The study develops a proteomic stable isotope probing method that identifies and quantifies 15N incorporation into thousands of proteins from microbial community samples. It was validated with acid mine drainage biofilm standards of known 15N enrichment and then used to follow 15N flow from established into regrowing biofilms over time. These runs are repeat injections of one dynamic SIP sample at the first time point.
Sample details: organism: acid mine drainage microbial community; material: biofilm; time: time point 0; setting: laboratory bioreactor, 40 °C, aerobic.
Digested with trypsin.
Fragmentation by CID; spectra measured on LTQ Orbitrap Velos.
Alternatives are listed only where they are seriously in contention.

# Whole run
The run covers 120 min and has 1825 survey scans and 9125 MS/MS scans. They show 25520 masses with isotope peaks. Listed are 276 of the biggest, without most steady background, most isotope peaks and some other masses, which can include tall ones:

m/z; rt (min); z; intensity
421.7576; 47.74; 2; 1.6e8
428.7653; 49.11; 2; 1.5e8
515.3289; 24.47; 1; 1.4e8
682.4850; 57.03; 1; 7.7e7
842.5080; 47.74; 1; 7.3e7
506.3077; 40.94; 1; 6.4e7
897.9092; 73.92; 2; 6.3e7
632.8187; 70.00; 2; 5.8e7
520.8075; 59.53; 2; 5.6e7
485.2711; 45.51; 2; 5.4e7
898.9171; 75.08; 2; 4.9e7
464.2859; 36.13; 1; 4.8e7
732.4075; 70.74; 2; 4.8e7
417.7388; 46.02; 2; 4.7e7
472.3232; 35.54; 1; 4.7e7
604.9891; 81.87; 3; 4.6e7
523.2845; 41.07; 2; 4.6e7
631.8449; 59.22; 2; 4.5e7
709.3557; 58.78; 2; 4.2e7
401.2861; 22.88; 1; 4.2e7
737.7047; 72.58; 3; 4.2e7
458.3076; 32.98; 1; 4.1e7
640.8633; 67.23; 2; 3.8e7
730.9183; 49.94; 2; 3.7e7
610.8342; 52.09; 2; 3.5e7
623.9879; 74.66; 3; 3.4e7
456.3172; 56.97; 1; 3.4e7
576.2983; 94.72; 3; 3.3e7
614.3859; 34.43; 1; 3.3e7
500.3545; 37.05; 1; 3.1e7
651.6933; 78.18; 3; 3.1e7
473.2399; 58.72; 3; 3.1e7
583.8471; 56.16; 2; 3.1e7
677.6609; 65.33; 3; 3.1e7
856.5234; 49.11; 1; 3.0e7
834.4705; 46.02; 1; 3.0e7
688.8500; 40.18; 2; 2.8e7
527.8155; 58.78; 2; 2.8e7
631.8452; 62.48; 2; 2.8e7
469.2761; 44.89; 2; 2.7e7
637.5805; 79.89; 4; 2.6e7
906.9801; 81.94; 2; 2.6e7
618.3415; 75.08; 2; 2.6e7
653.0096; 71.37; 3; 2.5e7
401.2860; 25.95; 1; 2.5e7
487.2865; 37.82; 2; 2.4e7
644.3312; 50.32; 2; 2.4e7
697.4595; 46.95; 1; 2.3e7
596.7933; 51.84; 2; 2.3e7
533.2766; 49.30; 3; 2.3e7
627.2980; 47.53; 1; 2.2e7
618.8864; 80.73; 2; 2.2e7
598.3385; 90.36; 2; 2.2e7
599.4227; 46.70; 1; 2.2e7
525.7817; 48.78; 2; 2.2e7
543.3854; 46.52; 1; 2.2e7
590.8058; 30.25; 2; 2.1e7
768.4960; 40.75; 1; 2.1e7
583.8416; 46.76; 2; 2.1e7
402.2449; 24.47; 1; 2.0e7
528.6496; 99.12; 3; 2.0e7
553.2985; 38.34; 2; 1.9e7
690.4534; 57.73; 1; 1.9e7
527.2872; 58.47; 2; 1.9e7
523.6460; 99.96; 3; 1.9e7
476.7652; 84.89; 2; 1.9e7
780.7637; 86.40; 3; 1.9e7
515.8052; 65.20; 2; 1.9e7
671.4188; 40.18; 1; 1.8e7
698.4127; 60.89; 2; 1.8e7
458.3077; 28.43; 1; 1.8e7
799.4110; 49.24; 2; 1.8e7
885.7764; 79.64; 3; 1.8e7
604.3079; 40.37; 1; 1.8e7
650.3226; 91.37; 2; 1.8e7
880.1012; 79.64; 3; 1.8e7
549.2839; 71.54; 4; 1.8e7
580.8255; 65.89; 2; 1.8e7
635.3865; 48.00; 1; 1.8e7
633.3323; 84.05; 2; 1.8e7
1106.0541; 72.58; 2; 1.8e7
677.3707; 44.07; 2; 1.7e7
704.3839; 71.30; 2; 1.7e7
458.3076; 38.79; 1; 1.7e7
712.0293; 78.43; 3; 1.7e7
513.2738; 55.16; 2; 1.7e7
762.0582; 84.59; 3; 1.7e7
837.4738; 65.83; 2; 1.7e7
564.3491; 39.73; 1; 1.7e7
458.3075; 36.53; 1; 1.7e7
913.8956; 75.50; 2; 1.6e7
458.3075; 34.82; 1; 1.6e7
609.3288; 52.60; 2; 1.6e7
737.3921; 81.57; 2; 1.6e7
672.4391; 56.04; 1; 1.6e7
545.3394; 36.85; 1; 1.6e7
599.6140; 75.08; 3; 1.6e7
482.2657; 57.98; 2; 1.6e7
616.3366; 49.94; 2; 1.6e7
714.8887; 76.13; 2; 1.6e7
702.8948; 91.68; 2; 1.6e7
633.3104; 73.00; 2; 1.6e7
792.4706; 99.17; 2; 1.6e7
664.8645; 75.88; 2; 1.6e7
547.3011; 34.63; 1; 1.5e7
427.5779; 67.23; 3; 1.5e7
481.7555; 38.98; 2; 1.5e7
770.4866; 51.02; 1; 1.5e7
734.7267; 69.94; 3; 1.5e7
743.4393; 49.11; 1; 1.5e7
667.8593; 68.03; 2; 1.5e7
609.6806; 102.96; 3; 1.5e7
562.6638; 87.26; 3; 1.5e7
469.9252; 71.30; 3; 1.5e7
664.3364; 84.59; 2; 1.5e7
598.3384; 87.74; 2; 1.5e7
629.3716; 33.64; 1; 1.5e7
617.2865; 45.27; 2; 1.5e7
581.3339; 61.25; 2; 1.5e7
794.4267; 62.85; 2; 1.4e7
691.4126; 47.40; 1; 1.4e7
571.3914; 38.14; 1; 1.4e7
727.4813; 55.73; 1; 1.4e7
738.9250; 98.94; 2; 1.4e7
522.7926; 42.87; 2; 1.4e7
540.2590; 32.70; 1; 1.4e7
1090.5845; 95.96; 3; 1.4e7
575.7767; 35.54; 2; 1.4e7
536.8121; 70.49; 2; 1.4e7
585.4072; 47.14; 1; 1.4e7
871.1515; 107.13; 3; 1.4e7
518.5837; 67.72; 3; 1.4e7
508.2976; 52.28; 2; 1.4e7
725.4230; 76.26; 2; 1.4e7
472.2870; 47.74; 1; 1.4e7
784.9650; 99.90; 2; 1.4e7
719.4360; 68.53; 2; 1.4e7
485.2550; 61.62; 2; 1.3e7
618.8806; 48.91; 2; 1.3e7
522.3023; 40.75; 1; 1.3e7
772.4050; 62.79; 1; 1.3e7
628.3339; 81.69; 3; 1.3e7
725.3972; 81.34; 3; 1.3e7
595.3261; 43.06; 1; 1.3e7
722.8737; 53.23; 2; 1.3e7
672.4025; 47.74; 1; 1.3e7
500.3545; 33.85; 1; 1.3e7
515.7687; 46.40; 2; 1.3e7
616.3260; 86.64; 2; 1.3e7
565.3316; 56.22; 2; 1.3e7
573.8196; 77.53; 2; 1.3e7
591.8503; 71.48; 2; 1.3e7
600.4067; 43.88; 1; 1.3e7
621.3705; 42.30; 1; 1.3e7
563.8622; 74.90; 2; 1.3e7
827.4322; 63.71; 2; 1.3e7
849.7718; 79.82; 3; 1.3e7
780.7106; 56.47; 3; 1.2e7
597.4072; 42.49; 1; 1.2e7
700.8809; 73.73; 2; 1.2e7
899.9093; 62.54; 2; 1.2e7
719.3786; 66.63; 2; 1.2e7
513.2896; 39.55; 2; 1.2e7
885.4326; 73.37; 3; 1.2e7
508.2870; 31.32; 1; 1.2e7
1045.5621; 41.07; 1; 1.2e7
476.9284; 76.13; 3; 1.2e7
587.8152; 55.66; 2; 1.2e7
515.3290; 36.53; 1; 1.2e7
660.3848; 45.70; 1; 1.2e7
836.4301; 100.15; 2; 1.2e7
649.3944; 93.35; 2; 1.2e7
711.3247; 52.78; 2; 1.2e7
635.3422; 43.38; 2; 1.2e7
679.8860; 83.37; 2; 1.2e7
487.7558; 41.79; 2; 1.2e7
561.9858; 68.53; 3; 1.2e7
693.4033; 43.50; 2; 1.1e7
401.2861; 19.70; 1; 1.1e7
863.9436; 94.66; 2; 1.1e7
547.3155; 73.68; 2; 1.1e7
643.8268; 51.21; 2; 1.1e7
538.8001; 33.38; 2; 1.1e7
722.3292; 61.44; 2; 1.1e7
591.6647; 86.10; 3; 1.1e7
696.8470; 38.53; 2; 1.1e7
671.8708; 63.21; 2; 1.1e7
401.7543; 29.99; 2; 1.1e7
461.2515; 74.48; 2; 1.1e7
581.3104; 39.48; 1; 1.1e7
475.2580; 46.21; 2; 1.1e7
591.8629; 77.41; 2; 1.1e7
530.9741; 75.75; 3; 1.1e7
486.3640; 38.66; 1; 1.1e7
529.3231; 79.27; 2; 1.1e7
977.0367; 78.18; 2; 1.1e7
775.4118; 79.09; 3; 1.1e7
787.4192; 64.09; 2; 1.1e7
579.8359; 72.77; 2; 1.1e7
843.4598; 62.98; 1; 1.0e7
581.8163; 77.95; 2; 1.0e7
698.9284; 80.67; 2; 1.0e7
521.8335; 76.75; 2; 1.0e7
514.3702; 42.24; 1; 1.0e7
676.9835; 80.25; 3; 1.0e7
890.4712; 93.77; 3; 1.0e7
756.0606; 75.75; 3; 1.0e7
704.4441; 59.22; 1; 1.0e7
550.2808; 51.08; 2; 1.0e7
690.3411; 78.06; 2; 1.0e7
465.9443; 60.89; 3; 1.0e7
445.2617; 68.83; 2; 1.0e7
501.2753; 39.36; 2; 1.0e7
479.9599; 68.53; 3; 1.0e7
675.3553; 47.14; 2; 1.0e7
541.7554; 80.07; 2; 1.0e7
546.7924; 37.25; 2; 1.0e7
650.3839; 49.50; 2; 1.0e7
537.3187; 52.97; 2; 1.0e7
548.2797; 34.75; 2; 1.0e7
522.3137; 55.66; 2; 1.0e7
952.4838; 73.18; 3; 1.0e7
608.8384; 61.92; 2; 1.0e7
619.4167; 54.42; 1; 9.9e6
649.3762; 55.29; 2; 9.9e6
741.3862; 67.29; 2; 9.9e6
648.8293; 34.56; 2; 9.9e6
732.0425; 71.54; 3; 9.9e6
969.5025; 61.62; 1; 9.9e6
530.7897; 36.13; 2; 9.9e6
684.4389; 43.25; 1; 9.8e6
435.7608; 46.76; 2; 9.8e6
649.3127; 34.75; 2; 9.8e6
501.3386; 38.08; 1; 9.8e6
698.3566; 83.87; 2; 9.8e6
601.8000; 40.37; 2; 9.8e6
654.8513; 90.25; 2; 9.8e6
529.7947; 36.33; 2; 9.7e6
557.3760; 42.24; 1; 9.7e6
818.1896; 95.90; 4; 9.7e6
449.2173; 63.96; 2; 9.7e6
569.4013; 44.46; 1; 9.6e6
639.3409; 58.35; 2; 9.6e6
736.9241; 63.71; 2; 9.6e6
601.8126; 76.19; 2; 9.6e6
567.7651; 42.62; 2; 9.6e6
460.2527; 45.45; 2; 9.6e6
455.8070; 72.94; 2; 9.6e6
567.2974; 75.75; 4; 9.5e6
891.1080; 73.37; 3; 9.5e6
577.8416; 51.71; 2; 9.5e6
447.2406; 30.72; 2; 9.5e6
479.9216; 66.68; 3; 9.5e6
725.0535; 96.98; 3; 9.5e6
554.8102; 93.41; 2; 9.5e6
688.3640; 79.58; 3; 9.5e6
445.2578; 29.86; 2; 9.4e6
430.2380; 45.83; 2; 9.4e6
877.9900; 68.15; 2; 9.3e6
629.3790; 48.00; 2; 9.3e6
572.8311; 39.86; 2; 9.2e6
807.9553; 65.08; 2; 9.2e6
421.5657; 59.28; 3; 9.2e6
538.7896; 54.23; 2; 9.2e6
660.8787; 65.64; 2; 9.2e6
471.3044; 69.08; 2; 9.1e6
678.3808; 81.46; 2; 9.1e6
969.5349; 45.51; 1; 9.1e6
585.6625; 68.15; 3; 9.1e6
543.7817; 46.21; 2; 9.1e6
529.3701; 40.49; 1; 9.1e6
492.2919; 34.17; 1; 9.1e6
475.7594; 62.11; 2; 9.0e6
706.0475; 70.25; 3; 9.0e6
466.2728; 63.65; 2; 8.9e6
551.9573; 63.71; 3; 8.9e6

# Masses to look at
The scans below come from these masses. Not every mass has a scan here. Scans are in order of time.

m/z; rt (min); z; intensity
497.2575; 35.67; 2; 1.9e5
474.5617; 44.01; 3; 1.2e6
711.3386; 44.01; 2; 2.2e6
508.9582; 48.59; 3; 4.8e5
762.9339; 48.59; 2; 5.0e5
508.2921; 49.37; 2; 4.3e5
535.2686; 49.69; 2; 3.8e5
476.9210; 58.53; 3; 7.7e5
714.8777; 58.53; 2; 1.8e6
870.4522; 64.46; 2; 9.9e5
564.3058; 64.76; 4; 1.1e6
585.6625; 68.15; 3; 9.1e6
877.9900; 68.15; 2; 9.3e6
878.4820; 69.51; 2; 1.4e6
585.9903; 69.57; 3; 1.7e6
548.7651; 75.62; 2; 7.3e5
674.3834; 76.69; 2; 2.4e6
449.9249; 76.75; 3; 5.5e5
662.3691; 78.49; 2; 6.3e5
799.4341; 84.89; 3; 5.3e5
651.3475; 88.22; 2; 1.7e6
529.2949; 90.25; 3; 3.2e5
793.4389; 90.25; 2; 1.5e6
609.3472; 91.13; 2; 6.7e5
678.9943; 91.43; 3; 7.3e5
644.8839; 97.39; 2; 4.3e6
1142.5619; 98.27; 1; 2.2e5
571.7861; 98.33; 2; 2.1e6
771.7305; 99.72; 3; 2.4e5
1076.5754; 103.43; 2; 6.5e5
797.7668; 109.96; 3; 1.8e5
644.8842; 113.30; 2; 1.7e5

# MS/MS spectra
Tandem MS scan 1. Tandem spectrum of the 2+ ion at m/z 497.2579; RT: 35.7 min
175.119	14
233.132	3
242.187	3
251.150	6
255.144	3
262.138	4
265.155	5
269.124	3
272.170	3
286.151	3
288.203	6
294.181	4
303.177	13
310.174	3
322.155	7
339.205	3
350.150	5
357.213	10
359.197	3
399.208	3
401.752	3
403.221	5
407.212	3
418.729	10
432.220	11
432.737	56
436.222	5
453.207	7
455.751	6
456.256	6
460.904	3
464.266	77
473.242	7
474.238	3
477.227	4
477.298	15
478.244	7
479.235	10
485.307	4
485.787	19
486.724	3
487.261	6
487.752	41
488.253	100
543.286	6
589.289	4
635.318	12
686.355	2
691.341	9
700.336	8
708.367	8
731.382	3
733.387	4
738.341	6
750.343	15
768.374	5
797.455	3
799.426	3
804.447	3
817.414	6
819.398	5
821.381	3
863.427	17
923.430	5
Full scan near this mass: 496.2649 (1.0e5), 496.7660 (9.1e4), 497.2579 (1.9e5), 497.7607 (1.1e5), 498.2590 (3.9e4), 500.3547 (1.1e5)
Putative IDs:
- ERYLEGAR - low, 55%
What each peak is: 175.119 y1 | 269.124 b2-NH3 | 286.151 b2 | 303.177 y3 | 432.220 y4 | 432.737 y7^2+ | 488.253 precursor-H2O^2+ | 691.341 b5 | 708.367 y6 | 819.398 b7

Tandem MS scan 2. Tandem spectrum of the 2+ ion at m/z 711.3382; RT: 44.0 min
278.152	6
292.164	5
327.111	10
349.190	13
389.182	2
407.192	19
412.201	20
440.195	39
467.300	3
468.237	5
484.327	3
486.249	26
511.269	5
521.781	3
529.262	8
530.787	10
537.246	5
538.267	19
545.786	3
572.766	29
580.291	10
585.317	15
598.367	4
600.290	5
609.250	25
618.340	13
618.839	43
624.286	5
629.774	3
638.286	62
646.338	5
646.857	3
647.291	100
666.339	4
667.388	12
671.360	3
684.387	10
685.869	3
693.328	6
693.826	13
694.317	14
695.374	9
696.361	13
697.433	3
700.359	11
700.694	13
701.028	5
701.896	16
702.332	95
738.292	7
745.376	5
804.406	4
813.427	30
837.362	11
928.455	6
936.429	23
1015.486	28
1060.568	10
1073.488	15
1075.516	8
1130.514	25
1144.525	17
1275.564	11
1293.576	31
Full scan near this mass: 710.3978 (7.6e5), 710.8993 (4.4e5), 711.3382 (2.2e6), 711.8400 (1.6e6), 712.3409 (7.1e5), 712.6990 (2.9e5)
Putative IDs:
- KYN(+0.98)SDEVVHAMK - very high, 99%
What each peak is: 278.152 y2 | 292.164 b2 | 349.190 y3 | 389.182 b3-H2O | 407.192 b3 | 468.237 y4-H2O | 486.249 y4 | 537.246 b9^2+ | 572.766 b10^2+ | 585.317 y5 | 609.250 b5 | 629.774 b11-NH3^2+ | 638.286 b11^2+ | 647.291 y11^2+ | 684.387 y6 | 702.332 precursor-H2O^2+ | 738.292 b6 | 813.427 y7 | 837.362 b7 | 928.455 y8 | 936.429 b8 | 1015.486 y9 | 1073.488 b9 | 1130.514 y10 | 1144.525 b10 | 1275.564 b11 | 1293.576 y11

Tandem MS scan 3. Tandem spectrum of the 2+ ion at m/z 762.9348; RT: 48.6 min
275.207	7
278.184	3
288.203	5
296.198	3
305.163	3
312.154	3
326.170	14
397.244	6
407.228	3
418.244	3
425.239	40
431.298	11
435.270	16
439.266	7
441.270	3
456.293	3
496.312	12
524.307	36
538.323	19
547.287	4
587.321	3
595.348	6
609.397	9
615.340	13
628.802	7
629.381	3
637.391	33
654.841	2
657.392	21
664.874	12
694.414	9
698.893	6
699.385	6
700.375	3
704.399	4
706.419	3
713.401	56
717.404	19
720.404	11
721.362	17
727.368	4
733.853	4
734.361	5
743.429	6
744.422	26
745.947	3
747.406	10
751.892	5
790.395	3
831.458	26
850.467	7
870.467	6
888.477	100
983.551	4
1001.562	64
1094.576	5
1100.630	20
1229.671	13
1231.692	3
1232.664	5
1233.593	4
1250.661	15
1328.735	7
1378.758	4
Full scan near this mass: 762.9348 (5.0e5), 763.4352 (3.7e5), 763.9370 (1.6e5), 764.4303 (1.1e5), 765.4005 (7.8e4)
Putative IDs:
- VPVEVIGSSPEGVKK - very high, 99%
What each peak is: 275.207 y2 | 278.184 b3-H2O | 296.198 b3 | 326.170 internal-PVE | 397.244 a4 | 407.228 b4-H2O | 425.239 b4 | 431.298 y4 | 441.270 internal-VEVI | 496.312 a5 | 524.307 b5 | 538.323 internal-PVEVI | 595.348 internal-PVEVIG | 609.397 a6 | 615.340 y12^2+ | 637.391 b6 | 657.392 y6 | 664.874 y13^2+ | 694.414 b7 | 704.399 y14-H2O^2+ | 713.401 y14^2+ | 744.422 y7 | 831.458 y8 | 850.467 b9-H2O | 870.467 y9-H2O | 888.477 y9 | 983.551 y10-H2O | 1001.562 y10 | 1094.576 b11 | 1100.630 y11 | 1229.671 y12 | 1250.661 b13 | 1328.735 y13 | 1378.758 b14

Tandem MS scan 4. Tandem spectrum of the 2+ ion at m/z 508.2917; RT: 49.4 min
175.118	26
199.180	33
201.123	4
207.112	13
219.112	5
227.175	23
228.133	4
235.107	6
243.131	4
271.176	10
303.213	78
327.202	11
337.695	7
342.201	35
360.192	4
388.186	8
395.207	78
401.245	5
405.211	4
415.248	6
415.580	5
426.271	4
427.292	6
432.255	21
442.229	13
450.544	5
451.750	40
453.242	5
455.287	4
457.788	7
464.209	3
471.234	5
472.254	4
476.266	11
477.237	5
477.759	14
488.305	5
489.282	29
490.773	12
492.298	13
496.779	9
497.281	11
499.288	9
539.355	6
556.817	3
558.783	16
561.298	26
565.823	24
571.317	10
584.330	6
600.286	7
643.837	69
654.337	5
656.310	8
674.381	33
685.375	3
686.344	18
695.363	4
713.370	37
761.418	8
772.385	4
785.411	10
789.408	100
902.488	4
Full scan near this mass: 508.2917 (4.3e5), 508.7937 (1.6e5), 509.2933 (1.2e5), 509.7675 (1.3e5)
Putative IDs:
- LLDLEEKR - very high, 99%
What each peak is: 175.118 y1 | 199.180 a2 | 227.175 b2 | 243.131 internal-LE | 303.213 y2 | 337.695 y5^2+ | 342.201 b3 | 395.207 y6^2+ | 427.292 a4 | 432.255 y3 | 451.750 y7^2+ | 455.287 b4 | 499.288 precursor-H2O^2+ | 561.298 y4 | 584.330 b5 | 674.381 y5 | 685.375 a6 | 695.363 b6-H2O | 713.370 b6 | 772.385 y6-NH3 | 789.408 y6 | 902.488 y7

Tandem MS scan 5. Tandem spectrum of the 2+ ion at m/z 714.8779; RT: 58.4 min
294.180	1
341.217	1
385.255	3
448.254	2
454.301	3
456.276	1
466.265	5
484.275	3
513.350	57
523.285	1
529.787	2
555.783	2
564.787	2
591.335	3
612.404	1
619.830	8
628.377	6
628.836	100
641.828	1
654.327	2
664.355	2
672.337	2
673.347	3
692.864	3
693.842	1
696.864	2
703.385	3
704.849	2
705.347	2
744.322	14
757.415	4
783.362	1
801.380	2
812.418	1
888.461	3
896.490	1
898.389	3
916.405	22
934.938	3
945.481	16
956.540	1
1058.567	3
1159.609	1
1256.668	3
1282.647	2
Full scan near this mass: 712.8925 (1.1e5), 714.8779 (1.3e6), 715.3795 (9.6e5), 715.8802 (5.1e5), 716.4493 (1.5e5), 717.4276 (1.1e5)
Putative IDs:
- TAPTLGMQ(+0.98)DPLRK - very high, 99%
What each peak is: 466.265 b5-H2O | 484.275 b5 | 513.350 y4 | 523.285 b6-H2O | 529.787 y9^2+ | 619.830 y11-H2O^2+ | 628.377 y5 | 628.836 y11^2+ | 641.828 b12^2+ | 654.327 b7-H2O | 664.355 y12^2+ | 672.337 b7 | 757.415 y6 | 783.362 b8-H2O | 801.380 b8 | 888.461 y7 | 898.389 b9-H2O | 916.405 b9 | 945.481 y8 | 1058.567 y9 | 1159.609 y10 | 1256.668 y11 | 1282.647 b12

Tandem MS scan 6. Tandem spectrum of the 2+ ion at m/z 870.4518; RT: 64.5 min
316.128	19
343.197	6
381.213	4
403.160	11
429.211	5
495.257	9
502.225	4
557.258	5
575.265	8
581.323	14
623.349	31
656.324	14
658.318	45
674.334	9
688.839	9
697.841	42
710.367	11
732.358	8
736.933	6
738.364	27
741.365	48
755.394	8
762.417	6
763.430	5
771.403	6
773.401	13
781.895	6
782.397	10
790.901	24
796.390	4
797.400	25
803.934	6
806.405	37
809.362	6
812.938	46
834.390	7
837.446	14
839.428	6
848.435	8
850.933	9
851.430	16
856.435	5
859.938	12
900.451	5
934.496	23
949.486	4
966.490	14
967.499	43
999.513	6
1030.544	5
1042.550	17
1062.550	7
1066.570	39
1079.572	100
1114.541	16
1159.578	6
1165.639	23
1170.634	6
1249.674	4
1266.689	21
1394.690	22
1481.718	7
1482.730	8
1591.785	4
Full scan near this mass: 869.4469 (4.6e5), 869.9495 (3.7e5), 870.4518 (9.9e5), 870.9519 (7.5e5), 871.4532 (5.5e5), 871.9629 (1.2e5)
Putative IDs: unidentified

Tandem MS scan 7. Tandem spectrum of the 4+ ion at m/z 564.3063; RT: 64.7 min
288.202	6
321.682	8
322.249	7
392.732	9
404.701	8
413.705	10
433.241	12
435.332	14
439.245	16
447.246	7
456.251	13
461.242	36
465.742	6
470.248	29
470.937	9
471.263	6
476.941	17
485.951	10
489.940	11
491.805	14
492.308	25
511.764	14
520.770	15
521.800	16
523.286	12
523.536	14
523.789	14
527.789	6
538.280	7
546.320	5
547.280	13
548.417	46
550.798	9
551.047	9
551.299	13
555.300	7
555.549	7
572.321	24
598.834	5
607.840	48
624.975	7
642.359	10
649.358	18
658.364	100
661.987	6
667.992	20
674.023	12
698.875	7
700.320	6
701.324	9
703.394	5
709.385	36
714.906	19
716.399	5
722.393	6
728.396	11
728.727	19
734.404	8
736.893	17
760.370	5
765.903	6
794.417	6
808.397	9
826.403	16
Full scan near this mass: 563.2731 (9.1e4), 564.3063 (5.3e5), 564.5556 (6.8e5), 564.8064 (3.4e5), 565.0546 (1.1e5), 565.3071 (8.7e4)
Putative IDs:
- AGSDRPEIITATIRPEEALSK - high, 90%
What each peak is: 404.701 b8-H2O^2+ | 413.705 b8^2+ | 439.245 y12^3+ | 456.251 y8-H2O^2+ | 461.242 b9-H2O^2+ | 470.248 b9^2+ | 476.941 y13^3+ | 511.764 b10-H2O^2+ | 520.770 b10^2+ | 521.800 y9^2+ | 547.280 b11-H2O^2+ | 572.321 y10^2+ | 598.834 y11-H2O^2+ | 607.840 y11^2+ | 649.358 y12-H2O^2+ | 658.364 y12^2+ | 709.385 y19^3+ | 714.906 y13^2+ | 728.396 y20^3+ | 728.727 y20^3+ M+1 | 808.397 b8-H2O | 826.403 b8

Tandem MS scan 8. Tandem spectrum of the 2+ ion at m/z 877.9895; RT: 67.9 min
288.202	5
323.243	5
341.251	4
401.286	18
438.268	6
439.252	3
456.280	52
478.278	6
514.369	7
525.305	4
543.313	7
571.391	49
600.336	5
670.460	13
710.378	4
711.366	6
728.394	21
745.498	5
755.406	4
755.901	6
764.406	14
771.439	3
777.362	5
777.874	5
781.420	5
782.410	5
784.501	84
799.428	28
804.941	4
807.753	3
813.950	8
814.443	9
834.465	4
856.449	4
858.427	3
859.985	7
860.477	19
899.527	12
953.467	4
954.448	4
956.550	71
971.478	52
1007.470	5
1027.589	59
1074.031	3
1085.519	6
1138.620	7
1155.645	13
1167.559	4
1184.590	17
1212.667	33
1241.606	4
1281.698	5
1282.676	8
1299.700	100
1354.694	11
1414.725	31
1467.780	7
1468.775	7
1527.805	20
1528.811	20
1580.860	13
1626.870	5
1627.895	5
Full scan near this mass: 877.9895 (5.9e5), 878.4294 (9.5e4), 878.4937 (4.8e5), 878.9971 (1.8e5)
Putative IDs:
- KVLDSGQAGDNVGLLLR - very high, 99%
What each peak is: 288.202 y2 | 323.243 b3-H2O | 341.251 b3 | 401.286 y3 | 438.268 b4-H2O | 439.252 b4-NH3 | 456.280 b4 | 514.369 y4 | 525.305 b5-H2O | 543.313 b5 | 571.391 y5 | 600.336 b6 | 670.460 y6 | 710.378 b7-H2O | 711.366 b7-NH3 | 728.394 b7 | 755.406 y15-H2O^2+ | 755.901 y15-NH3^2+ | 764.406 y15^2+ | 771.439 a8 | 781.420 b8-H2O | 782.410 b8-NH3 | 784.501 y7 | 799.428 b8 | 804.941 y16-H2O^2+ | 813.950 y16^2+ | 856.449 b9 | 899.527 y8 | 953.467 b10-H2O | 954.448 b10-NH3 | 956.550 y9 | 971.478 b10 | 1027.589 y10 | 1085.519 b11 | 1138.620 y11-NH3 | 1155.645 y11 | 1167.559 b12-NH3 | 1184.590 b12 | 1212.667 y12 | 1241.606 b13 | 1281.698 y13-H2O | 1282.676 y13-NH3 | 1299.700 y13 | 1354.694 b14 | 1414.725 y14 | 1467.780 b15 | 1468.775 b15 M+1 | 1527.805 y15 | 1528.811 y15 M+1 | 1580.860 b16 | 1626.870 y16

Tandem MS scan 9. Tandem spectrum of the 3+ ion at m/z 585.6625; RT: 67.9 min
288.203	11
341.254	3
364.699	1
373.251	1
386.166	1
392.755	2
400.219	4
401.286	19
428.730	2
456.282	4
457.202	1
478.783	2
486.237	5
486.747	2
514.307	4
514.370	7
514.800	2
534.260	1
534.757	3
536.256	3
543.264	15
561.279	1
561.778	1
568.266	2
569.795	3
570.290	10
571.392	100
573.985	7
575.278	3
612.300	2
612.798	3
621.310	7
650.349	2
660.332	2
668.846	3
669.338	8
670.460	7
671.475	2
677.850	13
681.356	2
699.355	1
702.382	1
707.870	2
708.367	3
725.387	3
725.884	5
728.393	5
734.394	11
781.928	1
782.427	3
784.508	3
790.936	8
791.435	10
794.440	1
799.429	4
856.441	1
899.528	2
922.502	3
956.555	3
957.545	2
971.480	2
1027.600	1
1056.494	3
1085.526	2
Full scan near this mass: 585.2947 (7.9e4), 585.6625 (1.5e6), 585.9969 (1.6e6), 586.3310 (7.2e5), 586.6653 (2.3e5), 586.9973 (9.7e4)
Same neutral mass as scan 8, at another charge and at about the same time. Shared peaks include scan 8's y3, y4, y5, y6, y7, y8, y9 and y10.
Putative IDs:
- KVLDSGQAGDNVGLLLR - very high, 99%
What each peak is: 288.203 y2 | 341.254 b3 | 364.699 b7^2+ | 386.166 internal-GDNV | 392.755 y7^2+ | 400.219 b8^2+ | 401.286 y3 | 428.730 b9^2+ | 456.282 b4 | 478.783 y9^2+ | 486.237 b10^2+ | 514.370 y4 | 534.260 b11-H2O^2+ | 534.757 b11-NH3^2+ | 543.264 b11^2+ | 571.392 y5 | 612.300 b13-H2O^2+ | 612.798 b13-NH3^2+ | 621.310 b13^2+ | 650.349 y13^2+ | 668.846 b14-H2O^2+ | 669.338 b14-NH3^2+ | 670.460 y6 | 677.850 b14^2+ | 699.355 y14-NH3^2+ | 707.870 y14^2+ | 708.367 y14^2+ M+1 | 725.387 b15-H2O^2+ | 725.884 b15-NH3^2+ | 728.393 b7 | 734.394 b15^2+ | 781.928 b16-H2O^2+ | 782.427 b16-NH3^2+ | 784.508 y7 | 790.936 b16^2+ | 791.435 b16^2+ M+1 | 799.429 b8 | 899.528 y8 | 956.555 y9 | 971.480 b10 | 1027.600 y10 | 1085.526 b11

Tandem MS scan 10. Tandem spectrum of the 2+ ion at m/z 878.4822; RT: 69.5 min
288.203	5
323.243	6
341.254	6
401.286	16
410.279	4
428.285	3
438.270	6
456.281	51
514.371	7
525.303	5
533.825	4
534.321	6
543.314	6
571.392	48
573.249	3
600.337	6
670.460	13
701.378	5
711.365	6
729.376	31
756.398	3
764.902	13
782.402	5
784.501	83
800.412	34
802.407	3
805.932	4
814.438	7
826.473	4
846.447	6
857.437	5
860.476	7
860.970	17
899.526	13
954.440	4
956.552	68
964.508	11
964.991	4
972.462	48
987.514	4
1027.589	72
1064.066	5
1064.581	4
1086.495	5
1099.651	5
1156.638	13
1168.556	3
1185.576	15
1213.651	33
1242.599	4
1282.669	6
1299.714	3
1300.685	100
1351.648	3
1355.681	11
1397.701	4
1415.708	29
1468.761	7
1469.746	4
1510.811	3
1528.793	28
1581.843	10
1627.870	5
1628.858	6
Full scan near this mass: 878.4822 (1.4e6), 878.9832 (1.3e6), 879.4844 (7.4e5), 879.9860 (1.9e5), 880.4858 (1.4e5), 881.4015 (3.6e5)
Against scan 9, this peptide measures about 0.98 Da heavier. Shared peaks include that scan's y3, y4, y5, y6, y7, y8, y9 and y10. Moved by the same mass: that scan's b7 to 729.376, b8 to 800.412, b10 to 972.462, b11 to 1086.495.
Putative IDs:
- KVLDSGQ(+0.98)AGDNVGLLLR - very high, 99%
What each peak is: 288.203 y2 | 323.243 b3-H2O | 341.254 b3 | 401.286 y3 | 428.285 a4 | 438.270 b4-H2O | 456.281 b4 | 514.371 y4 | 525.303 b5-H2O | 543.314 b5 | 571.392 y5 | 600.337 b6 | 670.460 y6 | 701.378 a7 | 711.365 b7-H2O | 729.376 b7 | 764.902 y15^2+ | 782.402 b8-H2O | 784.501 y7 | 800.412 b8 | 814.438 y16^2+ | 857.437 b9 | 899.526 y8 | 954.440 b10-H2O | 956.552 y9 | 972.462 b10 | 1027.589 y10 | 1086.495 b11 | 1156.638 y11 | 1168.556 b12-NH3 | 1185.576 b12 | 1213.651 y12 | 1242.599 b13 | 1282.669 y13-H2O | 1300.685 y13 | 1355.681 b14 | 1397.701 y14-H2O | 1415.708 y14 | 1468.761 b15 | 1528.793 y15 | 1581.843 b16 | 1627.870 y16

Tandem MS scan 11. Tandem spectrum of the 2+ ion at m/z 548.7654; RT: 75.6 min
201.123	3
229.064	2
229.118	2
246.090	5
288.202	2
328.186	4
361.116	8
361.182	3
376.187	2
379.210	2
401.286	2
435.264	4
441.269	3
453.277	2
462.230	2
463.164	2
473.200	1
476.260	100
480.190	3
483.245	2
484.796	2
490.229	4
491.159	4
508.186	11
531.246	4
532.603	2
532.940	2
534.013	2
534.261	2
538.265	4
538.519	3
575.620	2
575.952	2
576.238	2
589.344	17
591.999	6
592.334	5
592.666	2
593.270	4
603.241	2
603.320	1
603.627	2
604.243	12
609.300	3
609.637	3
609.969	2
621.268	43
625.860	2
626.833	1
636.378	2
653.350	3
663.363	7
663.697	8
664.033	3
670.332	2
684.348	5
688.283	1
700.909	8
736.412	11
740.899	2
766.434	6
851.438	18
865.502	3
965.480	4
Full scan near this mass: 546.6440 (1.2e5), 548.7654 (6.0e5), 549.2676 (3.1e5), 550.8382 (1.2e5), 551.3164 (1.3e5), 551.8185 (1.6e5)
Putative IDs:
- MNDFIPGFR - very high, 99%
What each peak is: 229.064 b2-NH3 | 246.090 b2 | 361.116 b3 | 376.187 internal-DFI | 379.210 y3 | 476.260 y4 | 480.190 a4 | 483.245 y8^2+ | 490.229 internal-NDFI | 491.159 b4-NH3 | 508.186 b4 | 589.344 y5 | 593.270 a5 | 604.243 b5-NH3 | 621.268 b5 | 736.412 y6 | 851.438 y7 | 965.480 y8

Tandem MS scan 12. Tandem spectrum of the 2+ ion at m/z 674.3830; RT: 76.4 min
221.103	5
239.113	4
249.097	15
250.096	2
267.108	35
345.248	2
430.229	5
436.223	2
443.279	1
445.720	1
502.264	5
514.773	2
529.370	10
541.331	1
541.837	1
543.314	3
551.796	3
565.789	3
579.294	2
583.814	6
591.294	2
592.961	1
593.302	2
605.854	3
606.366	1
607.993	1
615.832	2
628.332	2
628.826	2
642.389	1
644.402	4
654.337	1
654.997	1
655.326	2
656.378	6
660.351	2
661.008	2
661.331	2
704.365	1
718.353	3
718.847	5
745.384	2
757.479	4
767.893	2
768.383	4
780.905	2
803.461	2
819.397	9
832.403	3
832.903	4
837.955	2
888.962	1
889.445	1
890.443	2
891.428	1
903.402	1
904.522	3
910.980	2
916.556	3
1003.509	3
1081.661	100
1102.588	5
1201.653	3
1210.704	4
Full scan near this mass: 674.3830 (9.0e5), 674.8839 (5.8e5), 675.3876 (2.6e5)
Putative IDs:
- HEPNLLDAIVVK - very high, 99%
What each peak is: 239.113 a2 | 249.097 b2-H2O | 267.108 b2 | 345.248 y3 | 445.720 b8^2+ | 502.264 b9^2+ | 529.370 y5 | 541.331 y10^2+ | 541.837 y10^2+ M+1 | 551.796 b10^2+ | 591.294 b5 | 605.854 y11^2+ | 644.402 y6 | 704.365 b6 | 757.479 y7 | 819.397 b7 | 890.443 b8 | 1003.509 b9 | 1081.661 y10 | 1102.588 b10 | 1201.653 b11 | 1210.704 y11

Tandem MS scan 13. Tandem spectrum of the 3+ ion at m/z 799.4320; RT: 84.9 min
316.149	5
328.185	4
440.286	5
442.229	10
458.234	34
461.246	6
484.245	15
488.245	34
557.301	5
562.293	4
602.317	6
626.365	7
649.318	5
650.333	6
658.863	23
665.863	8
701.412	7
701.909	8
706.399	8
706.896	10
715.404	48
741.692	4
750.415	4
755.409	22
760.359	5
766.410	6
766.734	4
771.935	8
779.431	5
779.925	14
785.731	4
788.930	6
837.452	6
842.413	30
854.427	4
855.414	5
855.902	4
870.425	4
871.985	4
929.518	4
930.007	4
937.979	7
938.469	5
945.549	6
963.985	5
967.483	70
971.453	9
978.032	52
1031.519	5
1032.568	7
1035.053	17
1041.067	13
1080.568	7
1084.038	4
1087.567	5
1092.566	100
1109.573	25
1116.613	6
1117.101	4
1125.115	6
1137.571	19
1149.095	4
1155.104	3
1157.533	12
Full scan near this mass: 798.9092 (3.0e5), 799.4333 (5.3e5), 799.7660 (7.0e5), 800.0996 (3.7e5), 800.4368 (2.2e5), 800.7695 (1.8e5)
Putative IDs:
- VLDNPDTVLVHILPPRTEAPAE - very high, 99%
What each peak is: 316.149 y3 | 328.185 b3 | 442.229 b4 | 458.234 internal-RTEA | 484.245 y9^2+ | 602.317 b11^2+ | 658.863 b12^2+ | 665.863 y12^2+ | 706.399 b13-H2O^2+ | 706.896 b13-NH3^2+ | 715.404 b13^2+ | 766.410 y21^3+ | 771.935 y14^2+ | 854.427 b8 | 870.425 y8 | 871.985 y16^2+ | 967.483 y9 | 978.032 y18^2+ | 1035.053 y19^2+ | 1041.067 b19^2+ | 1080.568 y10 | 1092.566 y20^2+ | 1125.115 b21^2+

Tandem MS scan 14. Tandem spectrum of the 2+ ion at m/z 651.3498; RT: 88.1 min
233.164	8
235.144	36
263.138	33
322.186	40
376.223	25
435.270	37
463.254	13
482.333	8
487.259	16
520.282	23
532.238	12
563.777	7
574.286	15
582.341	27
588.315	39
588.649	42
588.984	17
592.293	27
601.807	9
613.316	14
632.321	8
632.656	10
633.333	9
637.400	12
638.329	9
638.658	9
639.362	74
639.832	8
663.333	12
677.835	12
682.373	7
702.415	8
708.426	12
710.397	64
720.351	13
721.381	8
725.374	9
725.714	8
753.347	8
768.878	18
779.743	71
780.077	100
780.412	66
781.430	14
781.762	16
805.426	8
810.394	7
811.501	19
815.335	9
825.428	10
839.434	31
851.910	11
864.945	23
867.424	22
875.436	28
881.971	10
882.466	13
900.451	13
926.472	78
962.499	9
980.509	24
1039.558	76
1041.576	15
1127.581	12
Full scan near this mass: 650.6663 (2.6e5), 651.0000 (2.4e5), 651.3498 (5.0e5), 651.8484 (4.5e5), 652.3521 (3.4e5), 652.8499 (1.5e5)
Putative IDs:
- VYLSQ(+0.98)AGFLFR - very high, 99%
What each peak is: 235.144 a2 | 263.138 b2 | 322.186 y2 | 376.223 b3 | 435.270 y3 | 463.254 b4 | 520.282 y9^2+ | 574.286 b5-H2O | 582.341 y4 | 592.293 b5 | 601.807 y10^2+ | 639.362 y5 | 663.333 b6 | 710.397 y6 | 720.351 b7 | 839.434 y7 | 867.424 b8 | 926.472 y8 | 962.499 b9-H2O | 980.509 b9 | 1039.558 y9 | 1127.581 b10

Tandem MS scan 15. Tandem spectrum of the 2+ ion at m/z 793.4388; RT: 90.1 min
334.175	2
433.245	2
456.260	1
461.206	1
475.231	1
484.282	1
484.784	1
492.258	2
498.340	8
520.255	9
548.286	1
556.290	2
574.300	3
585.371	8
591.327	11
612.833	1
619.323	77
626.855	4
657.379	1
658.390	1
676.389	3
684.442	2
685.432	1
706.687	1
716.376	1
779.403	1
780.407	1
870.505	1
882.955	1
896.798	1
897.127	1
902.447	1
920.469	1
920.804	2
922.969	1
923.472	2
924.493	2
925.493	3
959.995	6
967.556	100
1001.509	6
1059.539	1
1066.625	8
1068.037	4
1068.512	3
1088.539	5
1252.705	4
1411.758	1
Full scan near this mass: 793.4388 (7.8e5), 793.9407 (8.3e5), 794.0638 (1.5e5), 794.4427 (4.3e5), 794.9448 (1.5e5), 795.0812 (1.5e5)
Putative IDs:
- AYVWVPADVSPLIR - very high, 99%
What each peak is: 334.175 b3 | 484.282 y9^2+ | 484.784 y9^2+ M+1 | 492.258 a4 | 498.340 y4 | 520.255 b4 | 548.286 internal-YVWV | 585.371 y5 | 591.327 a5 | 619.323 b5 | 626.855 y11^2+ | 676.389 y12^2+ | 684.442 y6 | 716.376 b6 | 870.505 y8 | 902.447 b8 | 967.556 y9 | 1001.509 b9 | 1066.625 y10 | 1088.539 b10 | 1252.705 y11 | 1411.758 b13

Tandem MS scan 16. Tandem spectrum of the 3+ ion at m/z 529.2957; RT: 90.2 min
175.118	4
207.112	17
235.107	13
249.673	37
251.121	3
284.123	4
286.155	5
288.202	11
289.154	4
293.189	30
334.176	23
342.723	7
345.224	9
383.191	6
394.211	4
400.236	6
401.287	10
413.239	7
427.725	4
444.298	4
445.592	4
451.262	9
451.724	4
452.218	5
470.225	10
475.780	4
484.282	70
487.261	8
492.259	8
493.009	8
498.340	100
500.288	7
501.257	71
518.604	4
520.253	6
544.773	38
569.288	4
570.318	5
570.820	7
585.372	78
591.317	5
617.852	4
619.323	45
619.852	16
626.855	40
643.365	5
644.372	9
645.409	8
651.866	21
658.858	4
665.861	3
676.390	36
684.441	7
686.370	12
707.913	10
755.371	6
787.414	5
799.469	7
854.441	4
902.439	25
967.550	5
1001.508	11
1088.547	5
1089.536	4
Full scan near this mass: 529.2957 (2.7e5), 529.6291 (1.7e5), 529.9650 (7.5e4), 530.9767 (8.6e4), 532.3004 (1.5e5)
The same neutral mass as scan 15, at another charge and at about the same time. Recurring here: scan 15's b10, y4, y5, y6, y9, y9^2+, y11^2+ and y12^2+.
Putative IDs:
- AYVWVPADVSPLIR - very high, 99%
What each peak is: 175.118 y1 | 207.112 a2 | 235.107 b2 | 249.673 y4^2+ | 284.123 internal-PAD | 286.155 internal-VW | 288.202 y2 | 293.189 y5^2+ | 334.176 b3 | 342.723 y6^2+ | 383.191 internal-VPAD | 400.236 y7^2+ | 401.287 y3 | 451.262 y12^3+ | 470.225 internal-PADVS | 484.282 y9^2+ | 492.259 a4 | 498.340 y4 | 520.253 b4 | 585.372 y5 | 617.852 y11-H2O^2+ | 619.323 b5 | 626.855 y11^2+ | 676.390 y12^2+ | 684.441 y6 | 787.414 b7 | 799.469 y7 | 902.439 b8 | 967.550 y9 | 1001.508 b9 | 1088.547 b10

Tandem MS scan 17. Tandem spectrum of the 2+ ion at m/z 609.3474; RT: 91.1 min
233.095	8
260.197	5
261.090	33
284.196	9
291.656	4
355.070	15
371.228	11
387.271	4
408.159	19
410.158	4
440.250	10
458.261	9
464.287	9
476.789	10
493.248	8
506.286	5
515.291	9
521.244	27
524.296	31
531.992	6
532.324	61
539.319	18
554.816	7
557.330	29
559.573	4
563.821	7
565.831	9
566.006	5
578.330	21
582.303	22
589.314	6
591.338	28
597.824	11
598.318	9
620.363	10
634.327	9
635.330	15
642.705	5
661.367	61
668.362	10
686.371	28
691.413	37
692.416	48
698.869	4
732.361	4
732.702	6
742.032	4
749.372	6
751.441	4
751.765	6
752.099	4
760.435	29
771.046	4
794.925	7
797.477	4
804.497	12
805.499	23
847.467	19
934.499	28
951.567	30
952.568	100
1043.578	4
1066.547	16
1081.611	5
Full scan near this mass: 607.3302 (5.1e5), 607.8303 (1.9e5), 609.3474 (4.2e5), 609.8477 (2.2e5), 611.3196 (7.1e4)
Putative IDs:
- GILSSVQ(+0.98)PFLR - very high, 99%
What each peak is: 284.196 b3 | 371.228 b4 | 440.250 b5-H2O | 458.261 b5 | 524.296 y9^2+ | 532.324 y4 | 539.319 b6-H2O | 557.330 b6 | 661.367 y5 | 668.362 b7-H2O | 686.371 b7 | 760.435 y6 | 847.467 y7 | 934.499 y8 | 1043.578 b10

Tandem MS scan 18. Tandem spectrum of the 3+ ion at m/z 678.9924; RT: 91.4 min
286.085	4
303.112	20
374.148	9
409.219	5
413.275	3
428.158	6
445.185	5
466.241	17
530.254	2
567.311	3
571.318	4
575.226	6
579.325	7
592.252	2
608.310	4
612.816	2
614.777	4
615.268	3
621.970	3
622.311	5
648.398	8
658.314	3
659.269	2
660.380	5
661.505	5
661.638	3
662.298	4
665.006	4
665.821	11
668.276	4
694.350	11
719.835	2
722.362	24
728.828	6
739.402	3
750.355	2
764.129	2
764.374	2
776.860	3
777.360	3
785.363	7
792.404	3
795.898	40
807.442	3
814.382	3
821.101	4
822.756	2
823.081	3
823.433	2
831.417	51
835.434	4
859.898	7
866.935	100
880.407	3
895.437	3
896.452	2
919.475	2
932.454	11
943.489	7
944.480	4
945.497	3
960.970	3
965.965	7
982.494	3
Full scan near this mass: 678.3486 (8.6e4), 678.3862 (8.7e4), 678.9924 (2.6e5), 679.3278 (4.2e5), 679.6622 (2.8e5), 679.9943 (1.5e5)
Putative IDs:
- NGMAAFIDAEHALDLGYAR - very high, 99%
What each peak is: 286.085 b3-NH3 | 303.112 b3 | 374.148 b4 | 409.219 y3 | 428.158 b5-NH3 | 445.185 b5 | 466.241 y4 | 575.226 b6-NH3 | 579.325 y5 | 592.252 b6 | 608.310 y11^2+ | 614.777 b12^2+ | 621.970 y17^3+ | 665.821 y12^2+ | 694.350 y6 | 722.362 y13^2+ | 728.828 b14^2+ | 776.860 b15-NH3^2+ | 777.360 b15-NH3^2+ M+1 | 785.363 b15^2+ | 795.898 y14^2+ | 807.442 y7 | 831.417 y15^2+ | 866.935 y16^2+ | 932.454 y17^2+ | 960.970 y18^2+

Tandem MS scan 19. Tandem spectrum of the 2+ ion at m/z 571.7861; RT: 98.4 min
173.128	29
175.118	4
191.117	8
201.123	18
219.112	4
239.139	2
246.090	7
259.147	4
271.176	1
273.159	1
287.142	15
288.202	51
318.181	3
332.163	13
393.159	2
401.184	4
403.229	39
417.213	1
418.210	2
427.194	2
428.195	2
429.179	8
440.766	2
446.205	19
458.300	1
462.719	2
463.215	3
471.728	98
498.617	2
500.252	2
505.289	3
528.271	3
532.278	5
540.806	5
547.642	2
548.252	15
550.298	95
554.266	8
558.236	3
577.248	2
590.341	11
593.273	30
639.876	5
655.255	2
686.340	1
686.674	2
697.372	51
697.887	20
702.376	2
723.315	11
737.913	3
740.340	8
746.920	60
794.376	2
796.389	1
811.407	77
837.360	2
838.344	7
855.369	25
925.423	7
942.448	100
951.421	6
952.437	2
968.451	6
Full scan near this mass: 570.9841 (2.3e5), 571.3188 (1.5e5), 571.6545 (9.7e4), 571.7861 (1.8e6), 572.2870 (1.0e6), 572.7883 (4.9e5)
Putative IDs:
- SLMNFFDLR - very high, 99%
What each peak is: 173.128 a2 | 175.118 y1 | 201.123 b2 | 246.090 internal-MN | 271.176 y2-NH3 | 288.202 y2 | 332.163 b3 | 393.159 internal-MNF | 403.229 y3 | 418.210 a4 | 428.195 b4-H2O | 429.179 b4-NH3 | 446.205 b4 | 462.719 y7-H2O^2+ | 463.215 y7-NH3^2+ | 471.728 y7^2+ | 528.271 y8^2+ | 550.298 y4 | 593.273 b5 | 697.372 y5 | 723.315 b6-NH3 | 740.340 b6 | 794.376 y6-NH3 | 811.407 y6 | 837.360 b7-H2O | 838.344 b7-NH3 | 855.369 b7 | 925.423 y7-NH3 | 942.448 y7 | 951.421 b8-NH3 | 968.451 b8

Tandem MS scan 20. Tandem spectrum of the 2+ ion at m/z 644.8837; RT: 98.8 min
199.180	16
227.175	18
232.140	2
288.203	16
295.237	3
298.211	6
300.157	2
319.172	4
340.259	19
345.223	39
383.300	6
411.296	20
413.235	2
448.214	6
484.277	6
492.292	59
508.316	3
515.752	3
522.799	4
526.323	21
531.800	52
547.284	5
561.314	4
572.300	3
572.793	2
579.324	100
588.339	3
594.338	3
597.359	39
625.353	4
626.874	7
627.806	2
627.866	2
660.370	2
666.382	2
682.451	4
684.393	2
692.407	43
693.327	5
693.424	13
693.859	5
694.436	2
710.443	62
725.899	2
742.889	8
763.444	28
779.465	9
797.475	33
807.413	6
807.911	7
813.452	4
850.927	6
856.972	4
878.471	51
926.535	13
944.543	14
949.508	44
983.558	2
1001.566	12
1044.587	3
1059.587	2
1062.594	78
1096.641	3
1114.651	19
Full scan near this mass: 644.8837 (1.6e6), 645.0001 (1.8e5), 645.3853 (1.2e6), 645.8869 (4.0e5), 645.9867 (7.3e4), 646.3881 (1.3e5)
Putative IDs:
- LILADALSFGIR - very high, 99%
What each peak is: 199.180 a2 | 227.175 b2 | 288.203 y2 | 298.211 internal-ILA | 300.157 internal-LAD | 340.259 b3 | 345.223 y3 | 383.300 a4 | 411.296 b4 | 492.292 y4 | 508.316 b5-H2O | 522.799 y10-H2O^2+ | 526.323 b5 | 531.800 y10^2+ | 561.314 y5-H2O | 579.324 y5 | 588.339 y11^2+ | 597.359 b6 | 682.451 a7 | 692.407 y6 | 710.443 b7 | 763.444 y7 | 779.465 b8-H2O | 797.475 b8 | 878.471 y8 | 926.535 b9-H2O | 944.543 b9 | 949.508 y9 | 983.558 b10-H2O | 1001.566 b10 | 1044.587 y10-H2O | 1062.594 y10 | 1096.641 b11-H2O | 1114.651 b11

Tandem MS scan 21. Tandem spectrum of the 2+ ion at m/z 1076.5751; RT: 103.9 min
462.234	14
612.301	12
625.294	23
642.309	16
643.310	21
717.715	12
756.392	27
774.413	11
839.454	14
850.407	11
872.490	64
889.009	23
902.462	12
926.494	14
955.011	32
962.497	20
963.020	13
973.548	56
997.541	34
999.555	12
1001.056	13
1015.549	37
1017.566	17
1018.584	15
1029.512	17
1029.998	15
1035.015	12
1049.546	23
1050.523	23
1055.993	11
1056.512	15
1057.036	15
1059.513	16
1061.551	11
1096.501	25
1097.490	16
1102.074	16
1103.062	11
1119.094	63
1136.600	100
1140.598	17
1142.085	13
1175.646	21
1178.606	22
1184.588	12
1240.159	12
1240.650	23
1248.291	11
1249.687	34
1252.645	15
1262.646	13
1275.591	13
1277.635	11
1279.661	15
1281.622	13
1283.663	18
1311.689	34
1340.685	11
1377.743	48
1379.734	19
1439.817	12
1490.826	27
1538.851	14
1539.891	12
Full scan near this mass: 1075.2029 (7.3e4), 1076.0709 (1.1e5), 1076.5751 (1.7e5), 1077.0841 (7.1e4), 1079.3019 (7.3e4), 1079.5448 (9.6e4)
Putative IDs:
- EIGPTYLQIYTPCILEIGK with an M+1 precursor - high, 90%
What each peak is: 643.310 b6-H2O | 756.392 b7-H2O | 774.413 b7 | 872.490 y8 | 902.462 b8 | 926.494 y16^2+ | 955.011 y17^2+ | 973.548 y9 | 997.541 b9-H2O | 1015.549 b9 | 1136.600 y10 | 1178.606 b10 | 1249.687 y11 | 1262.646 b11-NH3 | 1279.661 b11 | 1377.743 y12 | 1490.826 y13

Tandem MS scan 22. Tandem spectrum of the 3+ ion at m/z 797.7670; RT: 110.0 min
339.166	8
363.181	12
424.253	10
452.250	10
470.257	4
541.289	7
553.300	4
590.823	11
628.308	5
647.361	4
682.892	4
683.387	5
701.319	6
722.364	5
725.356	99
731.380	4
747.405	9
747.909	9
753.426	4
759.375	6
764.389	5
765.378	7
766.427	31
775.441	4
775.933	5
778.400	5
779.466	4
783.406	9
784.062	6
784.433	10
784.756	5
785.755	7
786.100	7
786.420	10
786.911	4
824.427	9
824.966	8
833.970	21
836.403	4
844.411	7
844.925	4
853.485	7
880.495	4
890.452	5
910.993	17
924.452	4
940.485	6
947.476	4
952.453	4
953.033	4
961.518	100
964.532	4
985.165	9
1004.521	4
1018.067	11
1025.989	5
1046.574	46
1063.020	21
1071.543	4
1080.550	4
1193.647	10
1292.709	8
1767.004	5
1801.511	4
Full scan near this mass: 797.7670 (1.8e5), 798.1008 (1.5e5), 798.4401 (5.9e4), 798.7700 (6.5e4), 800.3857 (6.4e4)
Putative IDs:
- EGIGITDVLEAIVTRVPPPSGDR - very high, 99%
What each peak is: 339.166 b4-H2O | 363.181 y7^2+ | 452.250 b5-H2O | 470.257 b5 | 541.289 y10^2+ | 553.300 b6-H2O | 590.823 y11^2+ | 628.308 y6 | 647.361 y12^2+ | 682.892 y13^2+ | 725.356 y7 | 747.405 y14^2+ | 747.909 y14^2+ M+1 | 775.441 b15-H2O^2+ | 775.933 b15-NH3^2+ | 784.433 b15^2+ | 824.427 y8 | 824.966 b16-H2O^2+ | 833.970 b16^2+ | 853.485 y16^2+ | 910.993 y17^2+ | 961.518 y18^2+ | 1018.067 y19^2+ | 1046.574 y20^2+ | 1080.550 b11-H2O | 1193.647 b12-H2O | 1292.709 b13-H2O

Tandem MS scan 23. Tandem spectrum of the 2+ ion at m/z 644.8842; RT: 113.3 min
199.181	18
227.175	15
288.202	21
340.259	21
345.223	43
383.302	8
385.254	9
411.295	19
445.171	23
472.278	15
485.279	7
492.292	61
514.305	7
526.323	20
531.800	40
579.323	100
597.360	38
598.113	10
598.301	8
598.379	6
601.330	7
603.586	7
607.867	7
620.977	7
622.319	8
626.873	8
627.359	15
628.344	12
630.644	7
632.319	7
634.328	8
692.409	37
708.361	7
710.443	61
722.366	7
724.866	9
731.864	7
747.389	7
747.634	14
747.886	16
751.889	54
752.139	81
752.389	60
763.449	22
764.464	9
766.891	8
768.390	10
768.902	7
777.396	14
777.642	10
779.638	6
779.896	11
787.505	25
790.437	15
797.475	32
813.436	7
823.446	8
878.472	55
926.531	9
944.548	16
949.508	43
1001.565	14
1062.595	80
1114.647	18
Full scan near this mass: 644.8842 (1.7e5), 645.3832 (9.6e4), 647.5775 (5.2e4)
The same precursor as scan 20, but 14 min later. Shared peaks include scan 20's y4, y5, y6, y7, y8, y9, y10 and y10^2+.
Putative IDs:
- LILADALSFGIR - very high, 99%
What each peak is: 199.181 a2 | 227.175 b2 | 288.202 y2 | 340.259 b3 | 345.223 y3 | 383.302 a4 | 411.295 b4 | 492.292 y4 | 526.323 b5 | 531.800 y10^2+ | 579.323 y5 | 597.360 b6 | 692.409 y6 | 710.443 b7 | 763.449 y7 | 797.475 b8 | 878.472 y8 | 926.531 b9-H2O | 944.548 b9 | 949.508 y9 | 1001.565 b10 | 1062.595 y10 | 1114.647 b11

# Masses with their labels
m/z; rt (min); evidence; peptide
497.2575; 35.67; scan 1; ERYLEGAR (uncertain)
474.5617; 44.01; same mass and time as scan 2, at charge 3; KYN(+0.98)SDEVVHAMK
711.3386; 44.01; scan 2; KYN(+0.98)SDEVVHAMK
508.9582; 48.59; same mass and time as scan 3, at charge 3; VPVEVIGSSPEGVKK
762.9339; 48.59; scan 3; VPVEVIGSSPEGVKK
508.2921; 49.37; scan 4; LLDLEEKR
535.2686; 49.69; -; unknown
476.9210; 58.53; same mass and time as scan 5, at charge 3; TAPTLGMQ(+0.98)DPLRK
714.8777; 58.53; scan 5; TAPTLGMQ(+0.98)DPLRK
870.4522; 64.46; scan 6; unknown
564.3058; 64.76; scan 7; AGSDRPEIITATIRPEEALSK
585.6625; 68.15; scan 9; KVLDSGQAGDNVGLLLR
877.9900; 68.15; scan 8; KVLDSGQAGDNVGLLLR
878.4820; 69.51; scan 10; KVLDSGQ(+0.98)AGDNVGLLLR
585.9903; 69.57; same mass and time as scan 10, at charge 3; KVLDSGQ(+0.98)AGDNVGLLLR
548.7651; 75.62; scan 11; MNDFIPGFR
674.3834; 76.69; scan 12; HEPNLLDAIVVK
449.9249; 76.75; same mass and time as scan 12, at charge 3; HEPNLLDAIVVK
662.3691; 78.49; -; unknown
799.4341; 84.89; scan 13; VLDNPDTVLVHILPPRTEAPAE
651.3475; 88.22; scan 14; VYLSQ(+0.98)AGFLFR
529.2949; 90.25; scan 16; AYVWVPADVSPLIR
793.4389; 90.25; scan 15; AYVWVPADVSPLIR
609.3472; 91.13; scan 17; GILSSVQ(+0.98)PFLR
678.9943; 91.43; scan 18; NGMAAFIDAEHALDLGYAR
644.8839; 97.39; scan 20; LILADALSFGIR
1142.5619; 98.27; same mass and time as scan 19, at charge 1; SLMNFFDLR
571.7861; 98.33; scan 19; SLMNFFDLR
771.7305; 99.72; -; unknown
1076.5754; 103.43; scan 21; EIGPTYLQIYTPCILEIGK with an M+1 precursor
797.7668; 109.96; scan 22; EGIGITDVLEAIVTRVPPPSGDR
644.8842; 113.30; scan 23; LILADALSFGIR